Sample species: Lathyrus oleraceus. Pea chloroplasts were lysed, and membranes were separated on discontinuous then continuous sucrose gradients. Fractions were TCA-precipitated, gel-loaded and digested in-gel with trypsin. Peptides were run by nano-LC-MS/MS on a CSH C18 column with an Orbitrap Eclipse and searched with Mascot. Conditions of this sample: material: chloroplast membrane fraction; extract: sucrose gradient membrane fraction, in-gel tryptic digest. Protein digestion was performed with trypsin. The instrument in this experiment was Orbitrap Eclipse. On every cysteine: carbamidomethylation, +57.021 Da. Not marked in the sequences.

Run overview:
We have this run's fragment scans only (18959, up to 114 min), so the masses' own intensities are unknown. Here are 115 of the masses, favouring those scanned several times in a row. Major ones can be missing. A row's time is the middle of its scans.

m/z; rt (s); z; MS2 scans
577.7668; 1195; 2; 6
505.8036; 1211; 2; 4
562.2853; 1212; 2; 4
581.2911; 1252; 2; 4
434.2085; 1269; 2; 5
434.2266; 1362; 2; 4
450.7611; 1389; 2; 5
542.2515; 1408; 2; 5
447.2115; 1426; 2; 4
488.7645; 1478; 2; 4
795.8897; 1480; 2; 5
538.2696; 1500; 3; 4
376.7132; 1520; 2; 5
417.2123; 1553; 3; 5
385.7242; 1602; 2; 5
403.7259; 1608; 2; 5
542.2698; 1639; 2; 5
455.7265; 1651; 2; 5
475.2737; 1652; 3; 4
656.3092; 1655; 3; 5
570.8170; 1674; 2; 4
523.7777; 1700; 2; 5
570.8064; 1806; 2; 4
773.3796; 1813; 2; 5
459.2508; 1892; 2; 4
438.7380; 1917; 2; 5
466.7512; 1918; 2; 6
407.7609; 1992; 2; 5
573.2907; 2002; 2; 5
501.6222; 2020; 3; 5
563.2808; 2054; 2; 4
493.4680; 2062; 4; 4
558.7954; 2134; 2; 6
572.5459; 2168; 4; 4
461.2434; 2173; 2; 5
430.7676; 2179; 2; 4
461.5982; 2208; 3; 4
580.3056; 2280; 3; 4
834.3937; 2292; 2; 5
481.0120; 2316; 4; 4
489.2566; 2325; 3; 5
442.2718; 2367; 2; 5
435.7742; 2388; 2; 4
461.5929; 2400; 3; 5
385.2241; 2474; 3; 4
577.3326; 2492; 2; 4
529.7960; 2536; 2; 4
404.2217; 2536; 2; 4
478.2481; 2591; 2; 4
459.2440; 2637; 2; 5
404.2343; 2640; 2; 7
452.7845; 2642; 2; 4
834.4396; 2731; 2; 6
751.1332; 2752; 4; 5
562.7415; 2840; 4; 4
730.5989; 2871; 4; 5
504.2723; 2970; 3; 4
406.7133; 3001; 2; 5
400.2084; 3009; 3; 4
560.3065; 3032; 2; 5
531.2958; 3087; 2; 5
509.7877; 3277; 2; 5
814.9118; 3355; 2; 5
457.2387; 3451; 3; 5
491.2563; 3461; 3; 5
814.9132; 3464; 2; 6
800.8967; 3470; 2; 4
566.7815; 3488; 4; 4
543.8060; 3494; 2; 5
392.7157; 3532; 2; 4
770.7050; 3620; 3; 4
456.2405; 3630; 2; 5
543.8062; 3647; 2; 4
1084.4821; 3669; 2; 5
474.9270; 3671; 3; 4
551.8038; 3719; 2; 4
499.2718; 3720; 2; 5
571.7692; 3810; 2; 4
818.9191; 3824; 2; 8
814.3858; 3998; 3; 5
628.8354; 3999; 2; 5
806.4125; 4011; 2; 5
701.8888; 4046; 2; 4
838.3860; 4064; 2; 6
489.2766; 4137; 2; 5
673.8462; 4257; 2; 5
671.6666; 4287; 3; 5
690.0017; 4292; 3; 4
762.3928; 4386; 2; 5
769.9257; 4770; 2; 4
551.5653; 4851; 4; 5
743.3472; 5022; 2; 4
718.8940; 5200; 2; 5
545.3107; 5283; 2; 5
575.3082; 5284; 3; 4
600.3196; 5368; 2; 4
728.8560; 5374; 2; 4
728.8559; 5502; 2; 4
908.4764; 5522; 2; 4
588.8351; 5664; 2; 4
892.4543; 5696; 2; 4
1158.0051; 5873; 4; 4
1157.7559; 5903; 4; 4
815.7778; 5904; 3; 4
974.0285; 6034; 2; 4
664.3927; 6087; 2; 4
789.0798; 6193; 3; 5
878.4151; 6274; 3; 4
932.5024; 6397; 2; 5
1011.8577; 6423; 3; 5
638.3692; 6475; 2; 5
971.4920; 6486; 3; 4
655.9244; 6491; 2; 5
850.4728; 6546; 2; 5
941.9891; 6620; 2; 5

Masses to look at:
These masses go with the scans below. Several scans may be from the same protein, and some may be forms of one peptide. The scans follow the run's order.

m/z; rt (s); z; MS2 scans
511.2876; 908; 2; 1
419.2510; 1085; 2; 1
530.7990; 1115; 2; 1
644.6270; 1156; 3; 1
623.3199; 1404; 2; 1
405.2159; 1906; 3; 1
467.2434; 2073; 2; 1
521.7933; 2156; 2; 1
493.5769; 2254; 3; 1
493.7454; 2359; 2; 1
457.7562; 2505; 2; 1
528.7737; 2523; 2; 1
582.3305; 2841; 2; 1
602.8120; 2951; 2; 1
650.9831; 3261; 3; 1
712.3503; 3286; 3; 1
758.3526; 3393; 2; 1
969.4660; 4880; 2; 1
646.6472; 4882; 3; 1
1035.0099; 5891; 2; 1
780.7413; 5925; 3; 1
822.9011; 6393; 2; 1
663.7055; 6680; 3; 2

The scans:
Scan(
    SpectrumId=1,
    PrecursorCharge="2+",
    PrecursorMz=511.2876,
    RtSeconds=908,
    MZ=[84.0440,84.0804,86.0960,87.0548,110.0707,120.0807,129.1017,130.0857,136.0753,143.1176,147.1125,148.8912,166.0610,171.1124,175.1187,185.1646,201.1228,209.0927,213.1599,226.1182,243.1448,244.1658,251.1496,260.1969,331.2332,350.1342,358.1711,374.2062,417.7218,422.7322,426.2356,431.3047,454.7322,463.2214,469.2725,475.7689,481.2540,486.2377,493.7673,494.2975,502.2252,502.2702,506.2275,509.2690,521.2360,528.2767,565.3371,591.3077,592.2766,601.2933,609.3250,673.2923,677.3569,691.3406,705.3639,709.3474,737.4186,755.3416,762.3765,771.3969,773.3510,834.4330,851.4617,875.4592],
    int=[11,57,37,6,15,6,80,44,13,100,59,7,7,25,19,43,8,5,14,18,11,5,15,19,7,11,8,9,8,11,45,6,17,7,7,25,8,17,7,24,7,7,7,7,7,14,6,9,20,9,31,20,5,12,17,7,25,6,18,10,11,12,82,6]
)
Plausible peptides:
1. AVNKDYALK [secure, 99%]
Protein: inorganic diphosphatase (KIW84_015634, A0A9D5BRC8)
Peak assignments: 147.1125 y1, 260.1969 y2, 331.2332 y3, 494.2975 y4, 609.3250 y5, 737.4186 y6, 851.4617 y7, 426.2356 y7^2, 475.7689 y8^2, 171.1124 b2, 528.2767 b5, 691.3406 b6, 762.3765 b7, 875.4592 b8, 129.1017 y1-H2O, 130.0857 y1-NH3, 591.3077 y5-H2O, 834.4330 y7-NH3, 417.7218 y7-NH3^2, 143.1176 a2, 243.1448 NK internal, 350.1342 DYA internal, 358.1711 NKD internal, 463.2214 DYAL internal, 521.2360 NKDY internal, 84.0804 imm K-NH3, 86.0960 imm L/I, 87.0548 imm N, 136.0753 imm Y

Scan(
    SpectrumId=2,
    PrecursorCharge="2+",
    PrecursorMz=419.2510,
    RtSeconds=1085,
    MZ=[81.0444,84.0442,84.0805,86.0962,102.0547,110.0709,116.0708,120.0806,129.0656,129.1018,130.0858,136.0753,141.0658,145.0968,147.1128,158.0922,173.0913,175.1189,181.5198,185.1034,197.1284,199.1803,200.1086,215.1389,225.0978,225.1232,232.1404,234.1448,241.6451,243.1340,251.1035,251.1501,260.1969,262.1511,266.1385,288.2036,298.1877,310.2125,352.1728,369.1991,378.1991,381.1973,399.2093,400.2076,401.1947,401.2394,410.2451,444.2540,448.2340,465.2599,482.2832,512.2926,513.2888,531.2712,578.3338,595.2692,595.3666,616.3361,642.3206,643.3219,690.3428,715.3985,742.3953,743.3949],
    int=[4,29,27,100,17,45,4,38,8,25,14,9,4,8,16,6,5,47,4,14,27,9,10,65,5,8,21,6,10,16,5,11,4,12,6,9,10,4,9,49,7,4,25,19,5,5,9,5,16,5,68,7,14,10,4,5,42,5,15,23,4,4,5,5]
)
Plausible peptides:
1. ELILHGR [secure, 99%]
Protein: AMP-activated protein kinase glycogen-binding domain-containing protein (KIW84_062022, A0A9D4W5Z8)
Peak assignments: 175.1189 y1, 232.1404 y2, 369.1991 y3, 482.2832 y4, 241.6451 y4^2, 595.3666 y5, 298.1877 y5^2, 243.1340 b2, 158.0922 y1-NH3, 352.1728 y3-NH3, 465.2599 y4-NH3, 225.1232 b2-H2O, 102.0547 a1, 215.1389 a2, 410.2451 precursor-H2O^2, 251.1501 LH internal, 84.0442 imm E-H2O, 86.0962 imm L/I, 110.0709 imm H

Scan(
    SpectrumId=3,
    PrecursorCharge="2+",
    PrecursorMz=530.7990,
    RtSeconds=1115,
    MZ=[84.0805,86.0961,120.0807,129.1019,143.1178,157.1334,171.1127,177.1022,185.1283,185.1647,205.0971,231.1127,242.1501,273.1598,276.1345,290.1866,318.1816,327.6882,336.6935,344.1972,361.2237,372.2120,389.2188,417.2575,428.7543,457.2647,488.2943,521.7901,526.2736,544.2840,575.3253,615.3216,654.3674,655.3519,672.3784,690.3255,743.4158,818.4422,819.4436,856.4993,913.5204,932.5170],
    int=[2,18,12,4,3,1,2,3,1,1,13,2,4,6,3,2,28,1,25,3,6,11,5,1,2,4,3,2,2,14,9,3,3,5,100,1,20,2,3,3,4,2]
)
Plausible peptides:
1. FGLAPSANRK [secure, 99%]
Protein: Photosystem I reaction center subunit psaK, chloroplastic (KIW84_061056, A0A9D5A3M0)
Peak assignments: 417.2575 y3, 488.2943 y4, 575.3253 y5, 672.3784 y6, 336.6935 y6^2, 743.4158 y7, 372.2120 y7^2, 856.4993 y8, 428.7543 y8^2, 913.5204 y9, 457.2647 y9^2, 205.0971 b2, 318.1816 b3, 389.2188 b4, 129.1019 y1-H2O, 654.3674 y6-H2O, 655.3519 y6-NH3, 327.6882 y6-H2O^2, 177.1022 a2, 290.1866 a3, 361.2237 a4, 521.7901 precursor-H2O^2, 143.1178 GL-CO internal, 157.1334 LA-CO internal, 171.1127 GL internal, 185.1283 LA internal, 242.1501 GLA internal, 526.2736 PSANR internal, 84.0805 imm K-NH3, 86.0961 imm L/I, 120.0807 imm F

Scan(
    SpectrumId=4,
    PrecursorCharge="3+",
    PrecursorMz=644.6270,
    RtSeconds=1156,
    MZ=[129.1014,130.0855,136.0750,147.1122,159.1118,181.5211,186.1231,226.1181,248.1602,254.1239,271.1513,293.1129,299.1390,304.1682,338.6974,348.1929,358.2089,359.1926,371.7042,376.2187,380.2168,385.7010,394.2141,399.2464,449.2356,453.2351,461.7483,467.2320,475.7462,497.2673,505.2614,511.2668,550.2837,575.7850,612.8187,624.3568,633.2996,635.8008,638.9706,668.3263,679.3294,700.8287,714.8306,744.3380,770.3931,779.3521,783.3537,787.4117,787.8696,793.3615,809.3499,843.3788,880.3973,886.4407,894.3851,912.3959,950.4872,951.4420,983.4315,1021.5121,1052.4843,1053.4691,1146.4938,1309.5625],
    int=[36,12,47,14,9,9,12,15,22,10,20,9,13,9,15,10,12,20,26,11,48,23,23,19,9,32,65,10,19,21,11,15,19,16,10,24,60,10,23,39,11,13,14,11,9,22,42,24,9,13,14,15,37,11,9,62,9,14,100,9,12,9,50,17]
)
Plausible peptides:
1. GKFEEM[+15.9949]AATASNETTSNK [probable, 90%]
Protein: SET domain-containing protein (KIW84_053072, A0A9D4WTY8)
Peak assignments: 147.1122 y1, 348.1929 y3, 449.2356 y4, 550.2837 y5, 679.3294 y6, 793.3615 y7, 951.4420 y9, 186.1231 b2, 809.3499 b7, 880.3973 b8, 1052.4843 b10, 129.1014 y1-H2O, 130.0855 y1-NH3

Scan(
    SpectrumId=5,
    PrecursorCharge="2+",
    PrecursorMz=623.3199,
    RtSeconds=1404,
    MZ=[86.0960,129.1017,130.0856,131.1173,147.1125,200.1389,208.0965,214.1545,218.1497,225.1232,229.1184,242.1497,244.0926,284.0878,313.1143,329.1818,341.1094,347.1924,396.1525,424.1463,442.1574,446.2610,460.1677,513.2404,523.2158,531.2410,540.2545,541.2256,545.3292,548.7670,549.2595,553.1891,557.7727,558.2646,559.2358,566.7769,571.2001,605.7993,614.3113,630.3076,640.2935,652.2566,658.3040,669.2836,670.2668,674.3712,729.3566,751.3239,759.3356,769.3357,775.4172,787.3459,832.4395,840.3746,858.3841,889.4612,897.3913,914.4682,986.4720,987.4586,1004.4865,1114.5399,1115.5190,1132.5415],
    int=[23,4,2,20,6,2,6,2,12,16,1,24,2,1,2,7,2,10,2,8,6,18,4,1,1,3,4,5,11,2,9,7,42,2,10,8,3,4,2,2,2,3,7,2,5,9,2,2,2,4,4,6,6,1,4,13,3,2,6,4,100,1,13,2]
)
Plausible peptides:
1. IQN[+0.9840]GGTEVVEAK [secure, 99%]
Protein: Malate dehydrogenase (MDH, Q5JC56)
Peak assignments: 147.1125 y1, 218.1497 y2, 347.1924 y3, 446.2610 y4, 545.3292 y5, 674.3712 y6, 775.4172 y7, 832.4395 y8, 889.4612 y9, 1004.4865 y10, 1132.5415 y11, 566.7769 y11^2, 242.1497 b2, 129.1017 y1-H2O, 130.0856 y1-NH3, 200.1389 y2-H2O, 986.4720 y10-H2O, 987.4586 y10-NH3, 1114.5399 y11-H2O, 1115.5190 y11-NH3, 557.7727 y11-H2O^2, 558.2646 y11-NH3^2, 225.1232 b2-NH3, 214.1545 a2, 329.1818 a3, 614.3113 precursor-H2O^2, 229.1184 EV internal, 244.0926 QN[+0.9840] internal, 86.0960 imm L/I

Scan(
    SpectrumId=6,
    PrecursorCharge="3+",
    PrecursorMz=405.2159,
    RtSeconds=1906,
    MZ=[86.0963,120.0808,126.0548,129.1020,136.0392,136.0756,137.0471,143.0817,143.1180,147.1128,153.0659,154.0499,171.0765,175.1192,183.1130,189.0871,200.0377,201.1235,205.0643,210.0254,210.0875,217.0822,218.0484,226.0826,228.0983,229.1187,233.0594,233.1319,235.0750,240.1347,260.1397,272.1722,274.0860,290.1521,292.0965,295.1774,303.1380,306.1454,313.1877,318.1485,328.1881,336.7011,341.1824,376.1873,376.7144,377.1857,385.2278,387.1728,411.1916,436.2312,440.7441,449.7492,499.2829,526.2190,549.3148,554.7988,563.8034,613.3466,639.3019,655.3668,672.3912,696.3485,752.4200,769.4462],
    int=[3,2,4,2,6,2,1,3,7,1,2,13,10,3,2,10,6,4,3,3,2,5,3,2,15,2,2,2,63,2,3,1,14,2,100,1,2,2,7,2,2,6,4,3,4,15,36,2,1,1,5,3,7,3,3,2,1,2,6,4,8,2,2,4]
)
Plausible peptides:
1. SEVEPPFRPR [secure, 99%]
Protein: Uncharacterized protein (KIW84_057173, A0A9D4X2J3)
Peak assignments: 175.1192 y1, 272.1722 y2, 672.3912 y5, 336.7011 y5^2, 769.4462 y6, 385.2278 y6^2, 449.7492 y7^2, 499.2829 y8^2, 563.8034 y9^2, 217.0822 b2, 639.3019 b6, 655.3668 y5-NH3, 328.1881 y5-NH3^2, 752.4200 y6-NH3, 376.7144 y6-NH3^2, 440.7441 y7-H2O^2, 554.7988 y9-H2O^2, 189.0871 a2, 120.0808 imm F

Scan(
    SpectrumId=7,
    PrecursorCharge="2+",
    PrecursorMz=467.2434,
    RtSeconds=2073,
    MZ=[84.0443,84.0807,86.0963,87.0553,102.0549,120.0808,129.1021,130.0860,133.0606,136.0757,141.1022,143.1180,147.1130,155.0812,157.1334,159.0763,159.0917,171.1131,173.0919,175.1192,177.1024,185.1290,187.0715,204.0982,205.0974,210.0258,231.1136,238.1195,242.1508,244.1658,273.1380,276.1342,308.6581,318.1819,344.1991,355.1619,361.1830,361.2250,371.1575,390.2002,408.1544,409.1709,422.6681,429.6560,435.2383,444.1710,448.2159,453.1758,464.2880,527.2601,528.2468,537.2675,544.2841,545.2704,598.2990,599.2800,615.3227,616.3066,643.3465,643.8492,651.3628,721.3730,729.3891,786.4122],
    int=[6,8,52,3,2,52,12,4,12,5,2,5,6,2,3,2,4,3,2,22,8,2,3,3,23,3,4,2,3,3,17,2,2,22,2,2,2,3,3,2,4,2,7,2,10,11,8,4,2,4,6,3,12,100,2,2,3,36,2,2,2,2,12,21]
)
Relative to scan 3, this peptide measures about 127.11 Da lighter. Shared peaks include scan 3's b2 and b3. Moved by the same mass, divided by the ion's charge: scan 3's y4 to 361.1830 (y3 here), y5 to 448.2159 (y4 here), y6 to 545.2704 (y5 here), y6^2 to 273.1380 (y5^2 here), y7 to 616.3066 (y6 here).
Plausible peptides:
1. FGLAPSAN[+0.9840]R [secure, 98%]
Protein: Photosystem I reaction center subunit psaK, chloroplastic (KIW84_061056, A0A9D5A3M0)
Peak assignments: 175.1192 y1, 361.1830 y3, 448.2159 y4, 545.2704 y5, 273.1380 y5^2, 616.3066 y6, 308.6581 y6^2, 729.3891 y7, 786.4122 y8, 205.0974 b2, 318.1819 b3, 527.2601 y5-H2O, 528.2468 y5-NH3, 598.2990 y6-H2O, 599.2800 y6-NH3, 177.1024 a2, 143.1180 GL-CO internal, 157.1334 LA-CO internal, 159.0763 SA internal, 171.1131 GL internal, 185.1290 LA internal, 187.0715 AN[+0.9840] internal, 242.1508 GLA internal, 371.1575 PSAN[+0.9840] internal, 86.0963 imm L/I, 120.0808 imm F

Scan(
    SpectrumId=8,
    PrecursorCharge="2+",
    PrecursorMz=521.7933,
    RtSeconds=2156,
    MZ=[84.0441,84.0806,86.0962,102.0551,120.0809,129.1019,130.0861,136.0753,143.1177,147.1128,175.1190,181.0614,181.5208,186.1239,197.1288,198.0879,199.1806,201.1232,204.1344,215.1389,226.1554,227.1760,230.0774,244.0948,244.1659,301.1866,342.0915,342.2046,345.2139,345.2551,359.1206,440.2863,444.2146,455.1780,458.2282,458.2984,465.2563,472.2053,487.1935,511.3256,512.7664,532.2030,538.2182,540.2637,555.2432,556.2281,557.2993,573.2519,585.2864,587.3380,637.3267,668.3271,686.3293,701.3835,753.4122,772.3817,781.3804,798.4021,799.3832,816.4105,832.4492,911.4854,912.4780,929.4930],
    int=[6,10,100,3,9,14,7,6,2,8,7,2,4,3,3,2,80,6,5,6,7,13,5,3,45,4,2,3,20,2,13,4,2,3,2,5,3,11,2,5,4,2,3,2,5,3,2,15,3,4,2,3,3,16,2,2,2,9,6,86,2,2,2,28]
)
Plausible peptides:
1. IIDNELTPK [secure, 99%]
Protein: Glycerol-3-phosphate dehydrogenase [NAD(+)] (KIW84_022009, A0A9D5B4R2)
Peak assignments: 147.1128 y1, 244.1659 y2, 345.2139 y3, 458.2984 y4, 587.3380 y5, 701.3835 y6, 816.4105 y7, 929.4930 y8, 465.2563 y8^2, 227.1760 b2, 342.2046 b3, 585.2864 b5, 129.1019 y1-H2O, 130.0861 y1-NH3, 226.1554 y2-H2O, 440.2863 y4-H2O, 798.4021 y7-H2O, 799.3832 y7-NH3, 911.4854 y8-H2O, 199.1806 a2, 197.1288 LT-H2O internal, 215.1389 LT internal, 230.0774 DN internal, 244.0948 NE internal, 359.1206 DNE internal, 458.2282 NELT internal, 472.2053 IDNE internal, 84.0441 imm E-H2O, 84.0806 imm K-NH3, 86.0962 imm L/I, 102.0551 imm E

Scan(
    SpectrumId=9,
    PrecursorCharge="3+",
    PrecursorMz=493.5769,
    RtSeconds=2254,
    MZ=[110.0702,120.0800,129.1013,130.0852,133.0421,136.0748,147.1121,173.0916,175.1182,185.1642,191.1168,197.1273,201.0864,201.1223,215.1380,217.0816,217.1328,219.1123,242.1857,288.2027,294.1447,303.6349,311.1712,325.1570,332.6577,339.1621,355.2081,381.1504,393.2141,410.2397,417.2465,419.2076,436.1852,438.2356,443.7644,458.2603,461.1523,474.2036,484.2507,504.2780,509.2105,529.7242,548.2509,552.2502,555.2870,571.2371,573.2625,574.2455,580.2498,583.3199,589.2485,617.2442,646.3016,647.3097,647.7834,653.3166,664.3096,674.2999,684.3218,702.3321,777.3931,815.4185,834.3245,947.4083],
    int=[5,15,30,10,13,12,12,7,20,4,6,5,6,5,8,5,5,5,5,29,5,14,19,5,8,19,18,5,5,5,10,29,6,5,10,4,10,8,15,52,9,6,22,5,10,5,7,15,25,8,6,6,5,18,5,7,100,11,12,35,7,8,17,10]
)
Plausible peptides:
1. LKTDDEICSEIR [secure, 99%]
Protein: AMP-activated protein kinase glycogen-binding domain-containing protein (KIW84_062022, A0A9D4W5Z8)
Peak assignments: 175.1182 y1, 288.2027 y2, 417.2465 y3, 504.2780 y4, 664.3096 y5, 332.6577 y5^2, 777.3931 y6, 242.1857 b2, 458.2603 b4, 702.3321 b6, 815.4185 b7, 646.3016 y5-H2O, 684.3218 b6-H2O, 461.1523 TDDE internal, 133.0421 imm C(cam)

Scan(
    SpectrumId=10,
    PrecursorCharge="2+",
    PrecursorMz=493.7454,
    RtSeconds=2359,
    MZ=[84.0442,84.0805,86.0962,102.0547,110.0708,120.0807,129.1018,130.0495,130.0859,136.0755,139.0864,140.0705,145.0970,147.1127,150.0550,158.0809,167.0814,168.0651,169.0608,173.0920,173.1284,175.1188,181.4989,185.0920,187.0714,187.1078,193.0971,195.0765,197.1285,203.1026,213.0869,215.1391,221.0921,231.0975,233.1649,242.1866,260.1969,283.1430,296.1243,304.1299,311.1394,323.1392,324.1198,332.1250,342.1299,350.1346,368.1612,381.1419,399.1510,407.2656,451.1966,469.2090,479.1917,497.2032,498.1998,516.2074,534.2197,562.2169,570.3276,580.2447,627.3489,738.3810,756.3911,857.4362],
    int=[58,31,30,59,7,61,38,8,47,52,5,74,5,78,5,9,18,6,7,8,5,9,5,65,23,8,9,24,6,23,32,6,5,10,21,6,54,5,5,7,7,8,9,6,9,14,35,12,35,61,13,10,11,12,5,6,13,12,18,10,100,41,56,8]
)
Plausible peptides:
1. ETEGYFIK [secure, 99%]
Protein: Glucose-1-phosphate adenylyltransferase (KIW84_053106, A0A9D5AFT4)
Peak assignments: 147.1127 y1, 260.1969 y2, 407.2656 y3, 570.3276 y4, 627.3489 y5, 756.3911 y6, 857.4362 y7, 231.0975 b2, 129.1018 y1-H2O, 130.0859 y1-NH3, 242.1866 y2-H2O, 738.3810 y6-H2O, 213.0869 b2-H2O, 342.1299 b3-H2O, 399.1510 b4-H2O, 562.2169 b5-H2O, 102.0547 a1, 203.1026 a2, 169.0608 EG-H2O internal, 187.0714 EG internal, 193.0971 GY-CO internal, 221.0921 GY internal, 283.1430 YF-CO internal, 311.1394 YF internal, 332.1250 EGY-H2O internal, 350.1346 EGY internal, 368.1612 GYF internal, 497.2032 EGYF internal, 84.0442 imm E-H2O, 84.0805 imm K-NH3, 86.0962 imm L/I, 120.0807 imm F, 136.0755 imm Y

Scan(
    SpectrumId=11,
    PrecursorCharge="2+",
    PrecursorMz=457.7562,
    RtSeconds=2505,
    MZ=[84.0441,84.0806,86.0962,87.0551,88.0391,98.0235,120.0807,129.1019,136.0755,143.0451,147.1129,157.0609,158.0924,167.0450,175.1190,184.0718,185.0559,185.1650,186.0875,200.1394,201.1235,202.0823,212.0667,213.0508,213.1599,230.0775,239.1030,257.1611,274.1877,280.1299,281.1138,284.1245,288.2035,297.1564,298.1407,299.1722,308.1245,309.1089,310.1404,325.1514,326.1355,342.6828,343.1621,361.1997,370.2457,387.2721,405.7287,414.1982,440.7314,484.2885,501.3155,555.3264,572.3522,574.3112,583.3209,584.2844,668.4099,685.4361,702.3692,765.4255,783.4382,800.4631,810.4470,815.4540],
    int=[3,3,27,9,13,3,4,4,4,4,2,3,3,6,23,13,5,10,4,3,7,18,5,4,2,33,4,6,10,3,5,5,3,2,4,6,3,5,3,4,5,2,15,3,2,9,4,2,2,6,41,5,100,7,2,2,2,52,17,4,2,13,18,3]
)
Plausible peptides:
1. NDLANIVR [secure, 99%]
Protein: AMP-activated protein kinase glycogen-binding domain-containing protein (KIW84_062022, A0A9D4W5Z8)
Peak assignments: 175.1190 y1, 274.1877 y2, 387.2721 y3, 501.3155 y4, 572.3522 y5, 685.4361 y6, 800.4631 y7, 230.0775 b2, 343.1621 b3, 414.1982 b4, 158.0924 y1-NH3, 257.1611 y2-NH3, 370.2457 y3-NH3, 484.2885 y4-NH3, 555.3264 y5-NH3, 668.4099 y6-NH3, 783.4382 y7-NH3, 212.0667 b2-H2O, 213.0508 b2-NH3, 325.1514 b3-H2O, 326.1355 b3-NH3, 87.0551 a1, 202.0823 a2, 185.1650 IV-CO internal, 186.0875 AN internal, 213.1599 IV internal, 299.1722 LAN internal, 86.0962 imm L/I, 88.0391 imm D

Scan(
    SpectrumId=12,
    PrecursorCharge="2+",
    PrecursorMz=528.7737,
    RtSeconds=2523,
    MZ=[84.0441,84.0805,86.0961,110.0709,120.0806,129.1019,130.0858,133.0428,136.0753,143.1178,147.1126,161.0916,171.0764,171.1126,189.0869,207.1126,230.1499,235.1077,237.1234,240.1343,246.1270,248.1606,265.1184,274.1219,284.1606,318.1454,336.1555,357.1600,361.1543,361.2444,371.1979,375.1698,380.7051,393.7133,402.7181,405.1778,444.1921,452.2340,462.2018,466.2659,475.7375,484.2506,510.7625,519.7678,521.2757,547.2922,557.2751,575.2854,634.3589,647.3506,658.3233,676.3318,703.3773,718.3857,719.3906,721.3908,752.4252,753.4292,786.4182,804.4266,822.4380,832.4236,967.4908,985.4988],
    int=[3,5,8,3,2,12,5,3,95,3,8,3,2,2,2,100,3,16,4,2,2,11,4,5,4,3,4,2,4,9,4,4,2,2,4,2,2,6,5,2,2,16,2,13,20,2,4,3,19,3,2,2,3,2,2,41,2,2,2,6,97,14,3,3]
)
Plausible peptides:
1. AYTSLCLTK [secure, 99%]
Protein: EF-hand domain-containing protein (KIW84_065015, A0A9D4WFK9)
Peak assignments: 147.1126 y1, 248.1606 y2, 361.2444 y3, 521.2757 y4, 634.3589 y5, 721.3908 y6, 822.4380 y7, 985.4988 y8, 235.1077 b2, 336.1555 b3, 129.1019 y1-H2O, 130.0858 y1-NH3, 230.1499 y2-H2O, 703.3773 y6-H2O, 804.4266 y7-H2O, 402.7181 y7-H2O^2, 967.4908 y8-H2O, 484.2506 y8-H2O^2, 318.1454 b3-H2O, 405.1778 b4-H2O, 207.1126 a2, 519.7678 precursor-H2O^2, 161.0916 TS-CO internal, 171.0764 TS-H2O internal, 189.0869 TS internal, 237.1234 YT-CO internal, 246.1270 LC-CO internal, 265.1184 YT internal, 274.1219 LC internal, 357.1600 CLT-H2O internal, 361.1543 SLC internal, 375.1698 CLT internal, 462.2018 TSLC internal, 84.0805 imm K-NH3, 86.0961 imm L/I, 133.0428 imm C(cam), 136.0753 imm Y

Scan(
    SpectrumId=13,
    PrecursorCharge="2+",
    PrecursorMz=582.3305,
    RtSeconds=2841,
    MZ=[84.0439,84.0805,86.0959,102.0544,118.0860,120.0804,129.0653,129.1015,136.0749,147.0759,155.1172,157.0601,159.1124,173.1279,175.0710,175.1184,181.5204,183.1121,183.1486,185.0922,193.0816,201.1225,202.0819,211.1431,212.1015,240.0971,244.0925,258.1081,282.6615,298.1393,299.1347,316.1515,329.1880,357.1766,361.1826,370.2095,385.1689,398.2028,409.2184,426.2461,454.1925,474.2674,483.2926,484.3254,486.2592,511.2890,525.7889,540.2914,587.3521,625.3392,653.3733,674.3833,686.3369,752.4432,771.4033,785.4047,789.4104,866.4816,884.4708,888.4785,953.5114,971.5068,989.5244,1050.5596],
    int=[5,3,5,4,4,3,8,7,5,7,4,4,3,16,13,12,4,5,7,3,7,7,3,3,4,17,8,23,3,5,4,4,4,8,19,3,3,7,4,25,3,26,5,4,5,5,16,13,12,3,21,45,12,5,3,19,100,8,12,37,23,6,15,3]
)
Plausible peptides:
1. LPSNVLNPPGR [secure, 99%]
Protein: ER membrane protein complex subunit 10 (KIW84_033402, A0A9D4XWJ2)
Peak assignments: 175.1184 y1, 329.1880 y3, 426.2461 y4, 540.2914 y5, 653.3733 y6, 752.4432 y7, 866.4816 y8, 953.5114 y9, 1050.5596 y10, 525.7889 y10^2, 211.1431 b2, 511.2890 b5, 989.5244 b10, 409.2184 y4-NH3, 183.1486 a2, 483.2926 a5, 299.1347 PSN internal, 398.2028 PSNV internal, 86.0959 imm L/I

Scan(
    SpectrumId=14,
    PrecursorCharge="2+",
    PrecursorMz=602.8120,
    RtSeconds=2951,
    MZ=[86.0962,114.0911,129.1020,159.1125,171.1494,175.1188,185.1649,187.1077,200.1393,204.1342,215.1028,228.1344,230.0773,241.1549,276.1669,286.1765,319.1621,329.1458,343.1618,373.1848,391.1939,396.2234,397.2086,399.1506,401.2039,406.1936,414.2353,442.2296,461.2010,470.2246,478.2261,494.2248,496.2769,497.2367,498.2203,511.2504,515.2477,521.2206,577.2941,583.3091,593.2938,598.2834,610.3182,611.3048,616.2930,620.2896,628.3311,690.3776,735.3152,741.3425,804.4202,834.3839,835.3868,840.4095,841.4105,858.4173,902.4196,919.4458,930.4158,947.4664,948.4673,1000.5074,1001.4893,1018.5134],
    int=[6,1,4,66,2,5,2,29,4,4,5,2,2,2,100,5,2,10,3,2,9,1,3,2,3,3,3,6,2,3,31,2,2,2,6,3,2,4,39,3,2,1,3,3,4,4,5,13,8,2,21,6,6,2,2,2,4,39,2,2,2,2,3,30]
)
Plausible peptides:
1. SVVDNLVSN[+0.9840]TR [secure, 99%]
Protein: Membrane-associated protein VIPP1, chloroplastic (VIPP1, Q03943)
Peak assignments: 175.1188 y1, 276.1669 y2, 391.1939 y3, 478.2261 y4, 577.2941 y5, 690.3776 y6, 804.4202 y7, 919.4458 y8, 1018.5134 y9, 187.1077 b2, 286.1765 b3, 401.2039 b4, 515.2477 b5, 628.3311 b6, 373.1848 y3-H2O, 461.2010 y4-NH3, 902.4196 y8-NH3, 1000.5074 y9-H2O, 1001.4893 y9-NH3, 497.2367 b5-H2O, 498.2203 b5-NH3, 610.3182 b6-H2O, 611.3048 b6-NH3, 159.1125 a2, 200.1393 NL-CO internal, 215.1028 VD internal, 228.1344 NL internal, 230.0773 DN internal, 329.1458 VDN internal, 343.1618 DNL internal, 414.2353 NLVS internal, 442.2296 VDNL internal, 86.0962 imm L/I

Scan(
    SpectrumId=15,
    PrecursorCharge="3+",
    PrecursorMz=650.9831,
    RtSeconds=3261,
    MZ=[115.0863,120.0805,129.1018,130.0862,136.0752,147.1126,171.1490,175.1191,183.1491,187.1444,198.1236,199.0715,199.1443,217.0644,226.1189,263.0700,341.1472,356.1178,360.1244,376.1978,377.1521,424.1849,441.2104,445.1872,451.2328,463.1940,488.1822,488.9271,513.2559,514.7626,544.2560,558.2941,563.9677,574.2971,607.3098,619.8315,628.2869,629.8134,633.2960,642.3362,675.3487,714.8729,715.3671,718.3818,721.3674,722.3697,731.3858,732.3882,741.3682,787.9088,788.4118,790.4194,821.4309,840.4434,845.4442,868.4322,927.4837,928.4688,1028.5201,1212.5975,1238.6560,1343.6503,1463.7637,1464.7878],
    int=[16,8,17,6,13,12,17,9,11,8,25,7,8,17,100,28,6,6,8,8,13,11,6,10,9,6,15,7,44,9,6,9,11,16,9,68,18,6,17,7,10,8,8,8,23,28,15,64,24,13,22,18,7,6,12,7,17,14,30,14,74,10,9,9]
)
Plausible peptides:
1. M[+15.9949]DPQPQPLTSVIDHGGSR [secure, 99%]
Protein: AMP-activated protein kinase glycogen-binding domain-containing protein (KIW84_062022, A0A9D4W5Z8)
Peak assignments: 175.1191 y1, 376.1978 y4, 513.2559 y5, 628.2869 y6, 741.3682 y7, 840.4434 y8, 1028.5201 y10, 514.7626 y10^2, 1238.6560 y12, 619.8315 y12^2, 1463.7637 y14, 732.3882 y14^2, 263.0700 b2, 360.1244 b3, 488.1822 b4, 675.3487 y13-NH3^2, 787.9088 y15-NH3^2, 199.0715 b2-CH4SO, 424.1849 b4-CH4SO, 198.1236 PQ-CO internal, 226.1189 PQ internal, 341.1472 DPQ internal, 451.2328 PQPQ internal, 788.4118 y15-NH3^2 isotope

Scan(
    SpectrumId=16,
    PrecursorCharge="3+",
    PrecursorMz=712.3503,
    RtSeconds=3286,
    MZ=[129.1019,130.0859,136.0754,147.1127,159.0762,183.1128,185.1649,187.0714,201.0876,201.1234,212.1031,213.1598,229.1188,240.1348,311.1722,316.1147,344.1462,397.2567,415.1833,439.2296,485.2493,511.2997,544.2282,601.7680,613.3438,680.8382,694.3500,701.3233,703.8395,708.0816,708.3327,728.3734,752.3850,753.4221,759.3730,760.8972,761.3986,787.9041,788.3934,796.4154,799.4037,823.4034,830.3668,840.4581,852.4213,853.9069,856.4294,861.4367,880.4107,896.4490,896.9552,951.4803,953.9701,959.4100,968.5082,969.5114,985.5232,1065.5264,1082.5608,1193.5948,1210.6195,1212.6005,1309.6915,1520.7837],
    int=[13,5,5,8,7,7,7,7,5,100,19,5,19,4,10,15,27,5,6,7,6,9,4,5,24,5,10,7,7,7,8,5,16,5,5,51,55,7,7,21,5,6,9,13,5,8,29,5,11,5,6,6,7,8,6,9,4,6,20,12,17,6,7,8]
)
Plausible peptides:
1. DLDAEAPNVQNQSEINHLK [secure, 99%]
Protein: AMP-activated protein kinase glycogen-binding domain-containing protein (KIW84_062022, A0A9D4W5Z8)
Peak assignments: 147.1127 y1, 397.2567 y3, 511.2997 y4, 753.4221 y6, 840.4581 y7, 1082.5608 y9, 1210.6195 y10, 1309.6915 y11, 1520.7837 y13, 760.8972 y13^2, 796.4154 y14^2, 896.4490 y16^2, 953.9701 y17^2, 229.1188 b2, 344.1462 b3, 415.1833 b4, 544.2282 b5, 129.1019 y1-H2O, 130.0859 y1-NH3, 1065.5264 y9-NH3, 1193.5948 y10-NH3, 752.3850 y13-NH3^2, 787.9041 y14-NH3^2, 852.4213 y15-NH3^2, 201.1234 a2, 159.0762 DA-CO internal, 187.0714 DA internal, 201.0876 AE internal, 212.1031 PN internal, 311.1722 PNV internal, 316.1147 DAE internal, 439.2296 PNVQ internal, 761.3986 y13^2 isotope, 896.9552 y16^2 isotope

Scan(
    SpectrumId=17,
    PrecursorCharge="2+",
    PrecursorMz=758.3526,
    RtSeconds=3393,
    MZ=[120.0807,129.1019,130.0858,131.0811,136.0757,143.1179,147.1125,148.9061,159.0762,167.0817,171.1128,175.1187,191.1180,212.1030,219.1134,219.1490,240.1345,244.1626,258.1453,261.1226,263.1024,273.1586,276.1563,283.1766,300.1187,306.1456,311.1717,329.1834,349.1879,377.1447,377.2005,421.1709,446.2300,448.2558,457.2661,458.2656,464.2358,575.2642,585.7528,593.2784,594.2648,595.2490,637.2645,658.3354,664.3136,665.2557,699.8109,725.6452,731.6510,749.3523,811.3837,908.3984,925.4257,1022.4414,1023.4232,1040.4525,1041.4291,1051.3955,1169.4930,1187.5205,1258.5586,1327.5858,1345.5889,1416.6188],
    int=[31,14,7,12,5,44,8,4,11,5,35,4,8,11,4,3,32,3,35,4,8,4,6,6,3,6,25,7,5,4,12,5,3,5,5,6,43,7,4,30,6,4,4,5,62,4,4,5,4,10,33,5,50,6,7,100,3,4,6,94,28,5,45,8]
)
Plausible peptides:
1. VASAFDNFAESTEK [secure, 99%]
Protein: ARP2/3 actin-organizing complex subunit Arc5 (KIW84_072475, A0A9D4VLC6)
Peak assignments: 147.1125 y1, 276.1563 y2, 377.2005 y3, 464.2358 y4, 593.2784 y5, 664.3136 y6, 811.3837 y7, 925.4257 y8, 1040.4525 y9, 1187.5205 y10, 594.2648 y10^2, 1258.5586 y11, 1345.5889 y12, 1416.6188 y13, 171.1128 b2, 258.1453 b3, 329.1834 b4, 129.1019 y1-H2O, 130.0858 y1-NH3, 575.2642 y5-H2O, 908.3984 y8-NH3, 1022.4414 y9-H2O, 1023.4232 y9-NH3, 585.7528 y10-NH3^2, 1327.5858 y12-H2O, 699.8109 y13-H2O^2, 240.1345 b3-H2O, 311.1717 b4-H2O, 143.1179 a2, 749.3523 precursor-H2O^2, 131.0811 AS-CO internal, 159.0762 AS internal, 191.1180 AF-CO internal, 219.1134 AF internal, 263.1024 FD internal, 306.1456 SAF internal, 377.1447 FDN internal, 421.1709 SAFD internal, 120.0807 imm F

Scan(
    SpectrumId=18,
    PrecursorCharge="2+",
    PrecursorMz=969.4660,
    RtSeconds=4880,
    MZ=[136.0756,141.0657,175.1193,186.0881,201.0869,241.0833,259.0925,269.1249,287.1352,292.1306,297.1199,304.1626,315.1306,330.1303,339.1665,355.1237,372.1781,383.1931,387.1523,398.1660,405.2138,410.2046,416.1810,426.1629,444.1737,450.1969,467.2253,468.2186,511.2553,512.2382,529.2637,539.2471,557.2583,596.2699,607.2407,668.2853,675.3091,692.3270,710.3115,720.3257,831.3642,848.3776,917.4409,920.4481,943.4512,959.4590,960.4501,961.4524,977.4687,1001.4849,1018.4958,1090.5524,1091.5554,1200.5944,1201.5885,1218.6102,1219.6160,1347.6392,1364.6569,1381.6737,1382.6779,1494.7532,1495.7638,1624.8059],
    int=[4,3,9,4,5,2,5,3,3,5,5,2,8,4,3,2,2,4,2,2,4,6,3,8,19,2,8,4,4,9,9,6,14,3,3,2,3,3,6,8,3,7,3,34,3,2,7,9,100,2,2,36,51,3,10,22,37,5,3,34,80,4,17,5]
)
Plausible peptides:
1. GGAEEIYQLGPLNEYER [secure, 99%]
Protein: Malate dehydrogenase (MDH, Q5JC56)
Peak assignments: 175.1193 y1, 304.1626 y2, 467.2253 y3, 596.2699 y4, 710.3115 y5, 920.4481 y7, 977.4687 y8, 1090.5524 y9, 1218.6102 y10, 1381.6737 y11, 1494.7532 y12, 186.0881 b3, 315.1306 b4, 444.1737 b5, 557.2583 b6, 720.3257 b7, 848.3776 b8, 961.4524 b9, 1018.4958 b10, 287.1352 y2-NH3, 450.1969 y3-NH3, 959.4590 y8-H2O, 1200.5944 y10-H2O, 1201.5885 y10-NH3, 1364.6569 y11-NH3, 297.1199 b4-H2O, 426.1629 b5-H2O, 539.2471 b6-H2O, 943.4512 b9-H2O, 416.1810 a5, 529.2637 a6, 692.3270 a7, 960.4501 precursor-H2O^2, 201.0869 AE internal, 241.0833 EE-H2O internal, 259.0925 EE internal, 292.1306 YQ internal, 330.1303 AEE internal, 372.1781 EEI internal, 387.1523 GAEE internal, 405.2138 IYQ internal, 136.0756 imm Y

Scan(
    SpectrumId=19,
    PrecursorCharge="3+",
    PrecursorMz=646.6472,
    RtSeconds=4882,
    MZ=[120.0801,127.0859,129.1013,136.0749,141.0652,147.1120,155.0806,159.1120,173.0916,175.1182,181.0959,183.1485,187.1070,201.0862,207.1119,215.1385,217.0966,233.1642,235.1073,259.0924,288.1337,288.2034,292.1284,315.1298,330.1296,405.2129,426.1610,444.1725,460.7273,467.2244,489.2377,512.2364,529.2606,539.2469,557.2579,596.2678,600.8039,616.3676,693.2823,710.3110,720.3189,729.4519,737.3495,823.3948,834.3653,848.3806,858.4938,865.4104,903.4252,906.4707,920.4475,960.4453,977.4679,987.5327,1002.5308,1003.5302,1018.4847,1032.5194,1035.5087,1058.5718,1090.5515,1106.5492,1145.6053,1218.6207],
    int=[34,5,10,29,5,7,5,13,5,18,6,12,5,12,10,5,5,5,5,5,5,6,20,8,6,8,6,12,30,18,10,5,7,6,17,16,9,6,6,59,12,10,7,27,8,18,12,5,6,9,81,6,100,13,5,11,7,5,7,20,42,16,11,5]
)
The same neutral mass as scan 18, in a different charge state and at about the same time. Shared peaks include that scan's y1, y3, y4, y5, y7, y8, y9 and y10.
Plausible peptides:
1. GGAEEIYQLGPLNEYER [secure, 99%]
Protein: Malate dehydrogenase (MDH, Q5JC56)
Peak assignments: 175.1182 y1, 467.2244 y3, 596.2678 y4, 710.3110 y5, 823.3948 y6, 920.4475 y7, 460.7273 y7^2, 977.4679 y8, 489.2377 y8^2, 1090.5515 y9, 1218.6207 y10, 315.1298 b4, 444.1725 b5, 557.2579 b6, 720.3189 b7, 848.3806 b8, 1018.4847 b10, 693.2823 y5-NH3, 903.4252 y7-NH3, 960.4453 y8-NH3, 600.8039 y10-H2O^2, 426.1610 b5-H2O, 539.2469 b6-H2O, 529.2606 a6, 127.0859 GP-CO internal, 155.0806 GP internal, 173.0916 AE-CO internal, 201.0862 AE internal, 259.0924 EE internal, 292.1284 YQ internal, 330.1296 AEE internal, 405.2129 IYQ internal, 136.0749 imm Y

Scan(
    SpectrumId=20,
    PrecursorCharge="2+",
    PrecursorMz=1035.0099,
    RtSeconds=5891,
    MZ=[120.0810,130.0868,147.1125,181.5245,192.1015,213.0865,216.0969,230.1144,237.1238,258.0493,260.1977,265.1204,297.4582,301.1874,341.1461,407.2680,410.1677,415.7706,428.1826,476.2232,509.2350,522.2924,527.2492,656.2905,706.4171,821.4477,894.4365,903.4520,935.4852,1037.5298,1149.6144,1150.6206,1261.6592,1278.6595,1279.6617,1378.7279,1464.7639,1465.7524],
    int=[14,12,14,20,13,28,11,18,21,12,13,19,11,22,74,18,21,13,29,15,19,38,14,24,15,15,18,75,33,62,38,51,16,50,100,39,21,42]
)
Plausible peptides:
1. YTPDQSVELTNDAIDFLK [secure, 99%]
Protein: Mitochondrial Rho GTPase (KIW84_064048, A0A9D5A853)
Peak assignments: 147.1125 y1, 260.1977 y2, 407.2680 y3, 522.2924 y4, 706.4171 y6, 821.4477 y7, 935.4852 y8, 1149.6144 y10, 1278.6595 y11, 1464.7639 y13, 265.1204 b2, 130.0868 y1-NH3, 894.4365 y16-NH3^2, 237.1238 a2, 341.1461 PDQ internal, 527.2492 PDQSV internal, 656.2905 PDQSVE internal, 120.0810 imm F, 1150.6206 y10 isotope

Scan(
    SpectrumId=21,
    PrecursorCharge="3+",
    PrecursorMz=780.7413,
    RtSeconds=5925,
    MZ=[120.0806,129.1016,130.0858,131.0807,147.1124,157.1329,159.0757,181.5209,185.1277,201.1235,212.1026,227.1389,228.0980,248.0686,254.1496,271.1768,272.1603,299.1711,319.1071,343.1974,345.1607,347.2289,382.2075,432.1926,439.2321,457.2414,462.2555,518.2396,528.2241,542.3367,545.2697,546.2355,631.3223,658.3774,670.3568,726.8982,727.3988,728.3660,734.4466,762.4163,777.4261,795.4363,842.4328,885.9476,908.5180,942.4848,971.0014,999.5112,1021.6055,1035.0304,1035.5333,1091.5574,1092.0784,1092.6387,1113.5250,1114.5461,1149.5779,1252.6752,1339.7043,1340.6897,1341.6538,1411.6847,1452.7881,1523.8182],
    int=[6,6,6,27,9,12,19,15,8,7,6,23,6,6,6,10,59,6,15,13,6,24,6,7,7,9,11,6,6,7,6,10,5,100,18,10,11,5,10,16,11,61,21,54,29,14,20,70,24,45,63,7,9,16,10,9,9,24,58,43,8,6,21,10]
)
Plausible peptides:
1. SALAGGLSCALSCALLHPVDSIK [secure, 99%]
Protein: EF-hand domain-containing protein (KIW84_065015, A0A9D4WFK9)
Peak assignments: 147.1124 y1, 347.2289 y3, 462.2555 y4, 658.3774 y6, 795.4363 y7, 908.5180 y8, 1021.6055 y9, 1092.6387 y10, 1252.6752 y11, 1339.7043 y12, 670.3568 y12^2, 1452.7881 y13, 726.8982 y13^2, 1523.8182 y14, 762.4163 y14^2, 842.4328 y15^2, 885.9476 y16^2, 942.4848 y17^2, 971.0014 y18^2, 999.5112 y19^2, 1035.0304 y20^2, 159.0757 b2, 272.1603 b3, 343.1974 b4, 457.2414 b6, 129.1016 y1-H2O, 130.0858 y1-NH3, 777.4261 y7-H2O, 254.1496 b3-H2O, 382.2075 b5-H2O, 439.2321 b6-H2O, 131.0807 a2, 157.1329 AL-CO internal, 185.1277 AL internal, 201.1235 LS internal, 248.0686 SC internal, 299.1711 LAGG internal, 319.1071 SCA internal, 345.1607 CAL internal, 432.1926 LSCA internal, 727.3988 y13^2 isotope, 1035.5333 y20^2 isotope

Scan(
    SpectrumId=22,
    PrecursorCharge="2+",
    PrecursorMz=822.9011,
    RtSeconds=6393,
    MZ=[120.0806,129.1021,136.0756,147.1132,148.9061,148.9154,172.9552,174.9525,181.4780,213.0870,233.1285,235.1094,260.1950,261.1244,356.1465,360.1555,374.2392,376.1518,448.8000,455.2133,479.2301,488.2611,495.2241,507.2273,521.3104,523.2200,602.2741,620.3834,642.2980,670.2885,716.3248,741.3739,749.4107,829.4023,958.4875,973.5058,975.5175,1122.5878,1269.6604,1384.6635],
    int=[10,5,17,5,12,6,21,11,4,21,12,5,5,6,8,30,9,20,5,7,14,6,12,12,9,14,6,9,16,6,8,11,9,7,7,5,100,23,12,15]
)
Plausible peptides:
1. YPDFFPEEVFNIK [secure, 99%]
Protein: SET domain-containing protein (KIW84_053072, A0A9D4WTY8)
Peak assignments: 147.1132 y1, 260.1950 y2, 374.2392 y3, 521.3104 y4, 620.3834 y5, 975.5175 y8, 488.2611 y8^2, 1122.5878 y9, 1269.6604 y10, 741.3739 y12^2, 261.1244 b2, 376.1518 b3, 523.2200 b4, 670.2885 b5, 129.1021 y1-H2O, 958.4875 y8-NH3, 233.1285 a2, 495.2241 a4, 642.2980 a5, 213.0870 PD internal, 356.1465 PEE internal, 360.1555 PDF internal, 455.2133 PEEV internal, 507.2273 PDFF internal, 716.3248 PEEVFN internal, 120.0806 imm F, 136.0756 imm Y

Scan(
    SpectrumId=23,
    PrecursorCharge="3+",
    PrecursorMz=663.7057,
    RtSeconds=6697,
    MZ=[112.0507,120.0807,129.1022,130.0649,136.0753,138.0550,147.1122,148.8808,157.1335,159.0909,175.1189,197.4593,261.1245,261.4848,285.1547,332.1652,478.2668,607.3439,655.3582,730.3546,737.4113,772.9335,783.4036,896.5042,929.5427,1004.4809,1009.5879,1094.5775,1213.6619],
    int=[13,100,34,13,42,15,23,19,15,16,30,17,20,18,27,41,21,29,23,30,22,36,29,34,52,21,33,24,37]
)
Plausible peptides:
1. LAM[+15.9949]LAFLGFIIQHNVTGK [secure, 99%]
Protein: Chlorophyll a-b binding protein P4, chloroplastic (lhcA-P4, Q9SQL2)
Peak assignments: 147.1122 y1, 655.3582 y6, 783.4036 y7, 896.5042 y8, 1009.5879 y9, 1213.6619 y11, 607.3439 y11^2, 737.4113 y13^2, 772.9335 y14^2, 332.1652 b3, 129.1022 y1-H2O, 157.1335 a2, 120.0807 imm F

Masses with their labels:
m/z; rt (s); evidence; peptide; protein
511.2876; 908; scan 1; AVNKDYALK; inorganic diphosphatase (A0A9D5BRC8)
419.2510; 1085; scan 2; ELILHGR; AMP-activated protein kinase glycogen-binding domain-containing protein (A0A9D4W5Z8)
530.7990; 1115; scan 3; FGLAPSANRK; Photosystem I reaction center subunit psaK, chloroplastic (A0A9D5A3M0)
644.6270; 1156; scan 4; GKFEEM[+15.9949]AATASNETTSNK; SET domain-containing protein (A0A9D4WTY8)
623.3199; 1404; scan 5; IQN[+0.9840]GGTEVVEAK; MDH
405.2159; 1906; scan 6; SEVEPPFRPR; Uncharacterized protein (A0A9D4X2J3)
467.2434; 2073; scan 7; FGLAPSAN[+0.9840]R; Photosystem I reaction center subunit psaK, chloroplastic (A0A9D5A3M0)
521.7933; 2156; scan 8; IIDNELTPK; Glycerol-3-phosphate dehydrogenase [NAD(+)] (A0A9D5B4R2)
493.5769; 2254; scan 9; LKTDDEICSEIR; AMP-activated protein kinase glycogen-binding domain-containing protein (A0A9D4W5Z8)
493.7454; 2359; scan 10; ETEGYFIK; Glucose-1-phosphate adenylyltransferase (A0A9D5AFT4)
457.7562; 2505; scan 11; NDLANIVR; AMP-activated protein kinase glycogen-binding domain-containing protein (A0A9D4W5Z8)
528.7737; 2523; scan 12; AYTSLCLTK; EF-hand domain-containing protein (A0A9D4WFK9)
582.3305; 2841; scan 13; LPSNVLNPPGR; ER membrane protein complex subunit 10 (A0A9D4XWJ2)
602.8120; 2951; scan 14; SVVDNLVSN[+0.9840]TR; VIPP1
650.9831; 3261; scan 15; M[+15.9949]DPQPQPLTSVIDHGGSR; AMP-activated protein kinase glycogen-binding domain-containing protein (A0A9D4W5Z8)
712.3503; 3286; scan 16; DLDAEAPNVQNQSEINHLK; AMP-activated protein kinase glycogen-binding domain-containing protein (A0A9D4W5Z8)
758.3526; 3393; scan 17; VASAFDNFAESTEK; ARP2/3 actin-organizing complex subunit Arc5 (A0A9D4VLC6)
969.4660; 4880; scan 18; GGAEEIYQLGPLNEYER; MDH
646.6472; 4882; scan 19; GGAEEIYQLGPLNEYER; MDH
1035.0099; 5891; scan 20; YTPDQSVELTNDAIDFLK; Mitochondrial Rho GTPase (A0A9D5A853)
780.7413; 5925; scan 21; SALAGGLSCALSCALLHPVDSIK; EF-hand domain-containing protein (A0A9D4WFK9)
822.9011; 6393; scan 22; YPDFFPEEVFNIK; SET domain-containing protein (A0A9D4WTY8)
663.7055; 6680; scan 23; LAM[+15.9949]LAFLGFIIQHNVTGK; lhcA-P4

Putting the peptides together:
- Scans 2, 9, 11, 15 and 16: 5 peptides of AMP-activated protein kinase glycogen-binding domain-containing protein (KIW84_062022, A0A9D4W5Z8). These scans cover residues 92-103, 121-135, 446-464 and 552-569 of its 618 residues.
- Scans 3 and 7: 2 peptides of Photosystem I reaction center subunit psaK, chloroplastic (KIW84_061056, A0A9D5A3M0). These scans cover residues 70-79 of its 130 residues.
- Scans 4 and 22: 2 peptides of SET domain-containing protein (KIW84_053072, A0A9D4WTY8). These scans cover residues 221-233 and 385-402 of its 502 residues.
- Scans 5, 18 and 19: 2 peptides of Malate dehydrogenase (MDH, Q5JC56). These scans cover residues 250-261 and 317-333 of its 356 residues.
- Scans 12 and 21: 2 peptides of EF-hand domain-containing protein (KIW84_065015, A0A9D4WFK9). These scans cover residues 431-439 and 527-549 of its 799 residues.